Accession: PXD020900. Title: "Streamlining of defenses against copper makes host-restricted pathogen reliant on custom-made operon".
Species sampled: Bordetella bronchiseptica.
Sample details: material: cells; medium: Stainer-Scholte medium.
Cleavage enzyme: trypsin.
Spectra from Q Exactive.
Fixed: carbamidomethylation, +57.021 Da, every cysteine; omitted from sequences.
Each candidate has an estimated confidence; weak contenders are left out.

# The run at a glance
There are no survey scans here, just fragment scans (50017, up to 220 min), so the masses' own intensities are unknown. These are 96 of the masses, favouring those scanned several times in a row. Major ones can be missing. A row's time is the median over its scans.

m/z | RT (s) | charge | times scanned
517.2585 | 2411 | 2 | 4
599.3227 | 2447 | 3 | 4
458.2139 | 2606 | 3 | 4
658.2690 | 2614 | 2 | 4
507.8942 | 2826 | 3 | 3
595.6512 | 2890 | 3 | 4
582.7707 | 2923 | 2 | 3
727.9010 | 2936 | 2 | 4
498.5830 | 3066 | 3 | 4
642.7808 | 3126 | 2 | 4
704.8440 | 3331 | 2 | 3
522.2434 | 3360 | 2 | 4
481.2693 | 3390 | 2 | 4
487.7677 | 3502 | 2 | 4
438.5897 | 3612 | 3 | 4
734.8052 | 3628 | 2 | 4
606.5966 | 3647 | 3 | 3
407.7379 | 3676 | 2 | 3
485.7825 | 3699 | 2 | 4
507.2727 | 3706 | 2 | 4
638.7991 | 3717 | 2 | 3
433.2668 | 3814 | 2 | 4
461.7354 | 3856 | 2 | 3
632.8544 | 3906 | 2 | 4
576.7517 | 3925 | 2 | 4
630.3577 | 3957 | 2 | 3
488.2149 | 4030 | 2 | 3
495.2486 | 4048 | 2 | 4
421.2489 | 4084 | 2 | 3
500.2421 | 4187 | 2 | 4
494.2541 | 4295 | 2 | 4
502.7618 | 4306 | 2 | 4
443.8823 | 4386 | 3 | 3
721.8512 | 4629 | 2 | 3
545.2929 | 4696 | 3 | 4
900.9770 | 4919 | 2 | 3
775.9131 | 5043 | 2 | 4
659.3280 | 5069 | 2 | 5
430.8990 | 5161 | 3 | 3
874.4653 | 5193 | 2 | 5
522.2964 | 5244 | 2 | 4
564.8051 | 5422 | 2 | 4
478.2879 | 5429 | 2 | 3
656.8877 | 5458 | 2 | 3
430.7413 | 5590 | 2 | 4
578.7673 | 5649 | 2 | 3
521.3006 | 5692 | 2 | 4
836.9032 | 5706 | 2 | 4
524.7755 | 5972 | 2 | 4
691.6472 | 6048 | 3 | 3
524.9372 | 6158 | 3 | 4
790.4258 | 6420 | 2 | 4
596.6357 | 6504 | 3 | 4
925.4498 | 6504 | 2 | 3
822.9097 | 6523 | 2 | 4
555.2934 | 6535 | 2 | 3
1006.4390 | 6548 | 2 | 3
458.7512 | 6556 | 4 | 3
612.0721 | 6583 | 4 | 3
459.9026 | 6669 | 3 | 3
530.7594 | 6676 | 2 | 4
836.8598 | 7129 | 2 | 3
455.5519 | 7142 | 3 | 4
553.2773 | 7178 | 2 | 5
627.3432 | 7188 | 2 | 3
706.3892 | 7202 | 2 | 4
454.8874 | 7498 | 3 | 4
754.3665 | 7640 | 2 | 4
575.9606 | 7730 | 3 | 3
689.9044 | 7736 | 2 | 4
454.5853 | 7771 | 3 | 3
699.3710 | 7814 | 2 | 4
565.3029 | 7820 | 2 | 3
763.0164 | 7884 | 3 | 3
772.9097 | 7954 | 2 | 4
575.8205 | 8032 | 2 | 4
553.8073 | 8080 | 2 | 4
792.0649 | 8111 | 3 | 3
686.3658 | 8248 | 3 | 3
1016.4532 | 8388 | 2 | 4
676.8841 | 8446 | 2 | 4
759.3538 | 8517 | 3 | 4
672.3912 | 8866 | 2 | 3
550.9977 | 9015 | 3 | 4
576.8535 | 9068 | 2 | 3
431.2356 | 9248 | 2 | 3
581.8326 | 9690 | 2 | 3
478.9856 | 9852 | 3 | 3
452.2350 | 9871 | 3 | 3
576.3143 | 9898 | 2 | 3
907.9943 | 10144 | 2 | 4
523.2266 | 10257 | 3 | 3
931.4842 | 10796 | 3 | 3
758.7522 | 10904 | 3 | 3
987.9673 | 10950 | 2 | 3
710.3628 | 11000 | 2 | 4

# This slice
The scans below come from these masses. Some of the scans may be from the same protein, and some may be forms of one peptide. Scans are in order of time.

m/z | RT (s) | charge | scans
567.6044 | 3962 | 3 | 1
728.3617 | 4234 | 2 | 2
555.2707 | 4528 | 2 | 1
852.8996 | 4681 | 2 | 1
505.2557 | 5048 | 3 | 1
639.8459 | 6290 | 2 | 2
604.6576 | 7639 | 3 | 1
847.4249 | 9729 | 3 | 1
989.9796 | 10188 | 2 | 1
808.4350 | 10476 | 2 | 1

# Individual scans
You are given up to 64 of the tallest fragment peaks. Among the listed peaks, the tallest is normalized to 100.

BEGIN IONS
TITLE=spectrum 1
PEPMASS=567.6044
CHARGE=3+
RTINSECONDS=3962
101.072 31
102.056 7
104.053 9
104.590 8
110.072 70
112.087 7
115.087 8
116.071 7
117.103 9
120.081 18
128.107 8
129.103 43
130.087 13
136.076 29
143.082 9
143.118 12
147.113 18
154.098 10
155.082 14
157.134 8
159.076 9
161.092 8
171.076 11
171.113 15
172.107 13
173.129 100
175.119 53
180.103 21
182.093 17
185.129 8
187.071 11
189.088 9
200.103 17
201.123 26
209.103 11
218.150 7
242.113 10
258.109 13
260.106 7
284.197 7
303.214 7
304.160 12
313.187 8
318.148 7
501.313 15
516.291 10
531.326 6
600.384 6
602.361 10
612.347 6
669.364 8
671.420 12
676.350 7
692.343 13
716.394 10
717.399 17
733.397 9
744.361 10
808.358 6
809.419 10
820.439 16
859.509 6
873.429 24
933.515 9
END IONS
Interpreted peaks: 101.072 (immonium Q) | 102.056 (immonium E) | 104.053 (immonium M) | 110.072 (immonium H) | 112.087 (immonium R-17) | 173.129 (a2) | 175.119 (y1) | 201.123 (b2) | 258.109 (internal ADA) | 304.160 (y2) | 744.361 (y7-64) | 808.358 (y7)
Potential peptides:
- TVADALGQHSQAM(+15.99)AER - 90%
From: Membrane protein (BB1131, A0A0H3LIU4)

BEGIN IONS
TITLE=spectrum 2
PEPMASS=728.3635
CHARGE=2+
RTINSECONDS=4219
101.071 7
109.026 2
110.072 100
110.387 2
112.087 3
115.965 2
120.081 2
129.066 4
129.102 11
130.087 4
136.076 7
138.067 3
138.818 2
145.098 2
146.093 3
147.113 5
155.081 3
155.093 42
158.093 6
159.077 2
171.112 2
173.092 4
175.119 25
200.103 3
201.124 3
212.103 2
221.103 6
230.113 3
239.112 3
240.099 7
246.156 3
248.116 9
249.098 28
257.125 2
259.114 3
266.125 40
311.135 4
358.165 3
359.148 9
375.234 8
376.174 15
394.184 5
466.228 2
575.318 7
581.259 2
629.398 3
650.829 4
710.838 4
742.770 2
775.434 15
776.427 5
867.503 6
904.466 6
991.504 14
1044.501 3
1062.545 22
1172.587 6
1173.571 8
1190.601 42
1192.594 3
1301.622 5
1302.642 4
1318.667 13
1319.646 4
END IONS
Interpreted peaks: 101.071 (immonium Q) | 110.072 (immonium H) | 112.087 (immonium R-17) | 158.093 (y1-17) | 159.077 (internal AS) | 175.119 (y1) | 200.103 (internal QA) | 201.124 (internal SL) | 248.116 (b2-18) | 249.098 (b2-17) | 257.125 (internal QQ) | 266.125 (b2) | 375.234 (y3) | 376.174 (b3-18) | 394.184 (b3) | 575.318 (y5) | 650.829 (y12-18(2+)) | 775.434 (y7) | 904.466 (y8) | 991.504 (y9) | 1062.545 (y10) | 1172.587 (y11-18) | 1173.571 (y11-17) | 1190.601 (y11) | 1301.622 (y12-17) | 1318.667 (y12)
Potential peptides:
- HQQASESLAESLR - 99%
From: Membrane protein (BB1131, A0A0H3LIU4)

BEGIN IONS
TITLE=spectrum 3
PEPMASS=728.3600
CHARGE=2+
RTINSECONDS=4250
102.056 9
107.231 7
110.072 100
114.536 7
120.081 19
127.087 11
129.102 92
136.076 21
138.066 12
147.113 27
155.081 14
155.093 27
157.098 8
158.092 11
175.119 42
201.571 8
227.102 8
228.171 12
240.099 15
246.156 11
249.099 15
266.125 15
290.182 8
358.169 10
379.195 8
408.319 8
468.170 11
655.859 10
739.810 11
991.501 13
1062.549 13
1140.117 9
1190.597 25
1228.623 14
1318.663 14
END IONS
The same precursor as scan 2. The peaks in common include that scan's b2, y1, y9, y10, y11 and y12.
Interpreted peaks: 102.056 (immonium E) | 110.072 (immonium H) | 158.092 (y1-17) | 175.119 (y1) | 249.099 (b2-17) | 266.125 (b2) | 991.501 (y9) | 1062.549 (y10) | 1190.597 (y11) | 1318.663 (y12)
Potential peptides:
- HQQASESLAESLR - 90%
From: Membrane protein (BB1131, A0A0H3LIU4)

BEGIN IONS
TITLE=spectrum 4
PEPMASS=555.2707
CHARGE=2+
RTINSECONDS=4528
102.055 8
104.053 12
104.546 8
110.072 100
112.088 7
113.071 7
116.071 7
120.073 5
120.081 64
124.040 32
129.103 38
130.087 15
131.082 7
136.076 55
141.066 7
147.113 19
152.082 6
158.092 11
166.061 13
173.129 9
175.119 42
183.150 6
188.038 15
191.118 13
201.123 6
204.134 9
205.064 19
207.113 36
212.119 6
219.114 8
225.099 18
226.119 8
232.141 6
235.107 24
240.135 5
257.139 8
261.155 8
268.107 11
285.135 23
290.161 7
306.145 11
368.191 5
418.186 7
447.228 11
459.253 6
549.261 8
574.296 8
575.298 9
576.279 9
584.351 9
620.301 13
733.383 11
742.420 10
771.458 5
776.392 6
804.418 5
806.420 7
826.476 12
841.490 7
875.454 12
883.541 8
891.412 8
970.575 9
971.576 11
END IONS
Interpreted peaks: 102.055 (immonium E) | 112.088 (immonium R-17) | 120.081 (immonium F) | 158.092 (y1-17) | 175.119 (y1) | 191.118 (a2) | 219.114 (b2) | 232.141 (y2) | 306.145 (a3) | 447.228 (y5) | 576.279 (y6) | 776.392 (y8) | 891.412 (y9)
Potential peptides:
- FADSIESGAGR - 90%
From: Membrane protein (BB1131, A0A0H3LIU4)
Looks chimeric with: AYAALATSADR, 2+, precursor 555.29. Ions: 235.107 (b2) | 549.261 (y5) | 620.301 (y6) | 733.383 (y7) | 804.418 (y8) | 875.454 (y9)

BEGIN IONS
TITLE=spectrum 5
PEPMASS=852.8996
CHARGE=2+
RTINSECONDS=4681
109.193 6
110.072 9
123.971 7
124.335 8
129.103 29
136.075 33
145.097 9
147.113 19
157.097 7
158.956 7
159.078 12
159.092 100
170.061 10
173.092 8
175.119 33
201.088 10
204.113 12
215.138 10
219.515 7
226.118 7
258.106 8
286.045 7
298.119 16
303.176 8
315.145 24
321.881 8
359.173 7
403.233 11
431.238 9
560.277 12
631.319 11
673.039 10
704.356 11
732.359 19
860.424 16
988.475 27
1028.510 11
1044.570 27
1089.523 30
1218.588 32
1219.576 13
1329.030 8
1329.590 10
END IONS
Interpreted peaks: 145.097 (a2) | 159.078 (internal TG) | 159.092 (immonium W) | 173.092 (b2) | 175.119 (y1) | 201.088 (internal AE) | 303.176 (y2) | 315.145 (internal WQ) | 359.173 (b3) | 431.238 (y3) | 560.277 (y4) | 631.319 (y5) | 732.359 (y6) | 860.424 (y7) | 988.475 (y9) | 1089.523 (y10) | 1218.588 (y11) | 1329.590 (y12-17)
Potential peptides:
- TAWQETGAQTAEQQR - 99%
From: Membrane protein (BB1131, A0A0H3LIU4)

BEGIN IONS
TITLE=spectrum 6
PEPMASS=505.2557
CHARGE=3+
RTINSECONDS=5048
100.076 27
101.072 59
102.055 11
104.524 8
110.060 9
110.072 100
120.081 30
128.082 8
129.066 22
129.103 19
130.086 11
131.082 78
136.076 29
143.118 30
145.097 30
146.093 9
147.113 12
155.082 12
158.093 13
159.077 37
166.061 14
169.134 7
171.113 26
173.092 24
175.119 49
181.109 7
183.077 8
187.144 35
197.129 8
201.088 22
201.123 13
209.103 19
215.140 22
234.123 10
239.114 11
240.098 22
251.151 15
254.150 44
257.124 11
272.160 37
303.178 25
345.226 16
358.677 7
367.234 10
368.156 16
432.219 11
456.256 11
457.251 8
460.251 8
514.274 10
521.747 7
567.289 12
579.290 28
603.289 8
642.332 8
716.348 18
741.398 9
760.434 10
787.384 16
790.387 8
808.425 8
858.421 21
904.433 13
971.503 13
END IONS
Interpreted peaks: 101.072 (immonium Q) | 102.055 (immonium E) | 110.072 (immonium H) | 120.081 (immonium F) | 131.082 (a2) | 158.093 (y1-17) | 159.077 (b2) | 175.119 (y1) | 303.178 (y2) | 358.677 (y5(2+)) | 432.219 (y3) | 579.290 (y4) | 716.348 (y5) | 787.384 (y6) | 858.421 (y7) | 971.503 (y8)
Potential peptides:
- SAQQQLAAHFEQR - 99%
From: Membrane protein (BB1131, A0A0H3LIU4)

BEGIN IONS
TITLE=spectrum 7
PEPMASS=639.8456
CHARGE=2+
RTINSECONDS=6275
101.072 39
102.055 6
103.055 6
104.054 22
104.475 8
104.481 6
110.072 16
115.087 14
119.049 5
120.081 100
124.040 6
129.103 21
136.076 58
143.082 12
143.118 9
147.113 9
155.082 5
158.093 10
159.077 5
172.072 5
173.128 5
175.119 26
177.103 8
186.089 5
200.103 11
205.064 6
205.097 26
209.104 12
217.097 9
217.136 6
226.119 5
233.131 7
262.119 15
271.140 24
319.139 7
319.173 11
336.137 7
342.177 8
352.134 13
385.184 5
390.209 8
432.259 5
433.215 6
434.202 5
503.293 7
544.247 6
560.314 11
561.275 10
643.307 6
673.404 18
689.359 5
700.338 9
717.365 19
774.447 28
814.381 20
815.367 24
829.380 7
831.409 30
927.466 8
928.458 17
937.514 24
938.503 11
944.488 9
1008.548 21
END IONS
Interpreted peaks: 101.072 (immonium Q) | 115.087 (a2) | 136.076 (immonium Y) | 143.082 (b2) | 158.093 (y1-17) | 175.119 (y1) | 271.140 (b3) | 342.177 (b4) | 432.259 (y4) | 434.202 (internal AQAY) | 503.293 (y5) | 673.404 (y7) | 774.447 (y8) | 937.514 (y9) | 1008.548 (y10)
Potential peptides:
- AAQAYTGLAASVR - 99%
From: Membrane protein (BB1131, A0A0H3LIU4)
Looks chimeric with: FGMINGVQNGSR, 2+, precursor 640.31. Ions: 205.097 (b2) | 319.173 (y3) | 336.137 (b3) | 433.215 (y4) | 561.275 (y5) | 717.365 (y7) | 831.409 (y8) | 944.488 (y9)

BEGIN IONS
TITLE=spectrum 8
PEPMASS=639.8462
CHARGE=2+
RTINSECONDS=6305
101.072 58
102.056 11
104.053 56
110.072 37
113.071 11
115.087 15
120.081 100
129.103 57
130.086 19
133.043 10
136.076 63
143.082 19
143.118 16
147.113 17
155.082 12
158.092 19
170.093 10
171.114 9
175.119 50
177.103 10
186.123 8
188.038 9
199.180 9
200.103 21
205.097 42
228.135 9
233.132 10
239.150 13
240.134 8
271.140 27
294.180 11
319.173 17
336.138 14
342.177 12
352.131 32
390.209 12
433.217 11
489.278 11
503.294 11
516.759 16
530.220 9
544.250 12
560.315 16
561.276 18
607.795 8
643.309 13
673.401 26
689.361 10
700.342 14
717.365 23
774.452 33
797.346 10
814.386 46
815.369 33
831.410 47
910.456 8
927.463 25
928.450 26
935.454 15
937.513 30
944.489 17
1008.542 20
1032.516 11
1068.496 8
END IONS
Same precursor as scan 7. Shared peaks include that scan's b3, b4, y1, y5, y7, y8, y9 and y10.
Interpreted peaks: 101.072 (immonium Q) | 115.087 (a2) | 136.076 (immonium Y) | 143.082 (b2) | 158.092 (y1-17) | 175.119 (y1) | 271.140 (b3) | 342.177 (b4) | 503.294 (y5) | 673.401 (y7) | 774.452 (y8) | 937.513 (y9) | 1008.542 (y10)
Potential peptides:
- AAQAYTGLAASVR - 98%
From: Membrane protein (BB1131, A0A0H3LIU4)

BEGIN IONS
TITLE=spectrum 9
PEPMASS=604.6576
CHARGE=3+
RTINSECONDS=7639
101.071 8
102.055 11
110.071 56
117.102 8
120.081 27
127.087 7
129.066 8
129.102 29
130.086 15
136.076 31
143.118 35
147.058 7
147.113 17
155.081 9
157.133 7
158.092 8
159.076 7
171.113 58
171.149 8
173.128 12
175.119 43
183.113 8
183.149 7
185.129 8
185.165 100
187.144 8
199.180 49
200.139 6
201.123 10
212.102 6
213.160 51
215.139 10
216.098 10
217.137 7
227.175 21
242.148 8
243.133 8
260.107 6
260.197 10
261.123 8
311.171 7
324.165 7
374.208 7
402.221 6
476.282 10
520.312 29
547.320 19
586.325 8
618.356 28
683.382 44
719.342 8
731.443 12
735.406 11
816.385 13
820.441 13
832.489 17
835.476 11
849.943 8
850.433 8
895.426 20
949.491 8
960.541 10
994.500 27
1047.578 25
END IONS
Interpreted peaks: 101.071 (immonium Q) | 102.055 (immonium E) | 110.071 (immonium H) | 143.118 (a2) | 158.092 (y1-17) | 171.113 (b2) | 175.119 (y1) | 216.098 (internal GAS) | 242.148 (b3) | 311.171 (b4-18) | 476.282 (y4) | 547.320 (y5) | 618.356 (y6) | 731.443 (y7) | 832.489 (y8) | 849.943 (y17(2+)) | 960.541 (y9) | 1047.578 (y10)
Potential peptides:
- LGASLGEHSQTLAASLTR - 99%
From: Membrane protein (BB1131, A0A0H3LIU4)

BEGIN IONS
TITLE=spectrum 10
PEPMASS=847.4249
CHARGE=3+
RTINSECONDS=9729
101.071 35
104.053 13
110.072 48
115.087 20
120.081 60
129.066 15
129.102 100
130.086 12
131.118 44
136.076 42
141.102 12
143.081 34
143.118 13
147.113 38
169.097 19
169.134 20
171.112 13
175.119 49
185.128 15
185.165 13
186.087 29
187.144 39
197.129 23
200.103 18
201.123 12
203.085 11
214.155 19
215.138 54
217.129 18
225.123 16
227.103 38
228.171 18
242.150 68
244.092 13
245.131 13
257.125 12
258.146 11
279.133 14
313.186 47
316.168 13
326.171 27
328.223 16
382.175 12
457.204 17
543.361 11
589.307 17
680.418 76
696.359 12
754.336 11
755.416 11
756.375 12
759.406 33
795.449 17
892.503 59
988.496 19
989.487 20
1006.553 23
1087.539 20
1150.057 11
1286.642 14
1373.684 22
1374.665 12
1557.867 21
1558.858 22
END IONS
Interpreted peaks: 101.071 (immonium Q) | 104.053 (immonium M) | 110.072 (immonium H) | 175.119 (y1) | 214.155 (a2) | 225.123 (b2-17) | 242.150 (b2) | 313.186 (b3) | 316.168 (internal AML) | 589.307 (y5) | 759.406 (y7) | 988.496 (y9) | 1087.539 (y10) | 1286.642 (y12) | 1373.684 (y13)
Potential peptides:
- LQAMLAAMAQHSQAVNDGLAQQSR selected as M+1 - 90%
From: Membrane protein (BB1131, A0A0H3LIU4)

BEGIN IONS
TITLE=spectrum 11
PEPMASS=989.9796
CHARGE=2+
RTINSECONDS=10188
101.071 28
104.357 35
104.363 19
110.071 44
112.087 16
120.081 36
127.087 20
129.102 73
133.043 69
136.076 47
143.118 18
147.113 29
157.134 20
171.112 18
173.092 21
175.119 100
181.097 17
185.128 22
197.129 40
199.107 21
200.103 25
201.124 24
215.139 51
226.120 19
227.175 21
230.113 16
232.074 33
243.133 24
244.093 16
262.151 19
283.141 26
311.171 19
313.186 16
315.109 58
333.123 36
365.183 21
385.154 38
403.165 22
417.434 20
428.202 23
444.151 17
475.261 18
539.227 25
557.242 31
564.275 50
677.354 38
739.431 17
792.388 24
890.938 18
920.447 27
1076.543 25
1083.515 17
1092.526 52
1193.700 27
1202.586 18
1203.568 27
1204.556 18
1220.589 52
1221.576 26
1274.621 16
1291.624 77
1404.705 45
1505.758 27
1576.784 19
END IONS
Interpreted peaks: 101.071 (immonium Q) | 112.087 (immonium R-17) | 133.043 (immonium C(cam)) | 175.119 (y1) | 215.139 (a2) | 243.133 (b2) | 262.151 (y2) | 313.186 (internal LAQ) | 315.109 (internal CAT-18) | 333.123 (internal CAT) | 385.154 (b3-18) | 403.165 (b3) | 557.242 (b5-18) | 564.275 (y5) | 677.354 (y6) | 792.388 (y7) | 920.447 (y8) | 1092.526 (y10) | 1202.586 (y11-18) | 1203.568 (y11-17) | 1220.589 (y11) | 1291.624 (y12) | 1404.705 (y13) | 1505.758 (y14) | 1576.784 (y15)
Potential peptides:
- EICATLAQTAQDISSQSR - 99%
From: Membrane protein (BB1131, A0A0H3LIU4)

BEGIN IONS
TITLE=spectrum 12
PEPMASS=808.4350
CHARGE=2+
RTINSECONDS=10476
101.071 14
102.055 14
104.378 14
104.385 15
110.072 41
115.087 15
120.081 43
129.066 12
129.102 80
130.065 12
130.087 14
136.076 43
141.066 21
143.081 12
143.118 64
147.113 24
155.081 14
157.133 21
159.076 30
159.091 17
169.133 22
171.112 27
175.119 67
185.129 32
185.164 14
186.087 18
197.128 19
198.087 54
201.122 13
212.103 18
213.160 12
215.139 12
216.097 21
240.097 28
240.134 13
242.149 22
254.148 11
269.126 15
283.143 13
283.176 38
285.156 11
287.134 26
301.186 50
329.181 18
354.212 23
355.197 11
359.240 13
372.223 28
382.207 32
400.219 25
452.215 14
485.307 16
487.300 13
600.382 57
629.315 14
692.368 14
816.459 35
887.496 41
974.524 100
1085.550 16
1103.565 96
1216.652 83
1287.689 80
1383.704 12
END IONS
Interpreted peaks: 101.071 (immonium Q) | 102.055 (immonium E) | 141.066 (b2-18) | 143.118 (internal GI-28) | 157.133 (internal IA-28) | 159.076 (b2) | 171.112 (internal GI) | 175.119 (y1) | 185.129 (internal IA) | 198.087 (b3-18) | 216.097 (b3) | 242.149 (internal LQ) | 301.186 (a4) | 329.181 (b4) | 359.240 (y3) | 372.223 (a5) | 382.207 (b5-18) | 400.219 (b5) | 487.300 (y4) | 600.382 (y5) | 816.459 (y7) | 887.496 (y8) | 974.524 (y9) | 1085.550 (y10-18) | 1103.565 (y10) | 1216.652 (y11) | 1287.689 (y12)
Potential peptides:
- GTGIALESATDLQAIR - 99%
From: Membrane protein (BB1131, A0A0H3LIU4)

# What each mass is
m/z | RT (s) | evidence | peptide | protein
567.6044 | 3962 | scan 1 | TVADALGQHSQAM(+15.99)AER | Membrane protein (A0A0H3LIU4)
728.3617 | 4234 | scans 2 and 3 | HQQASESLAESLR | Membrane protein (A0A0H3LIU4)
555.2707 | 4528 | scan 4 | FADSIESGAGR | Membrane protein (A0A0H3LIU4)
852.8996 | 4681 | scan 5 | TAWQETGAQTAEQQR | Membrane protein (A0A0H3LIU4)
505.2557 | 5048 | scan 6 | SAQQQLAAHFEQR | Membrane protein (A0A0H3LIU4)
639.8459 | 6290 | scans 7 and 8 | AAQAYTGLAASVR | Membrane protein (A0A0H3LIU4)
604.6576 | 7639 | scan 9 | LGASLGEHSQTLAASLTR | Membrane protein (A0A0H3LIU4)
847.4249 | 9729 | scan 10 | LQAMLAAMAQHSQAVNDGLAQQSR selected as M+1 | Membrane protein (A0A0H3LIU4)
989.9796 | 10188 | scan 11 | EICATLAQTAQDISSQSR | Membrane protein (A0A0H3LIU4)
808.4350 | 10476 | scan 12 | GTGIALESATDLQAIR | Membrane protein (A0A0H3LIU4)

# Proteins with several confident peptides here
- Scans 1, 2, 3, 4, 5, 6, 7, 8, 9, 10, 11 and 12: 10 peptides of Membrane protein (BB1131, A0A0H3LIU4). These scans cover residues 131-146, 229-252, 298-315, 407-422, 434-446, 519-544, 642-674 and 766-776 of its 877 residues.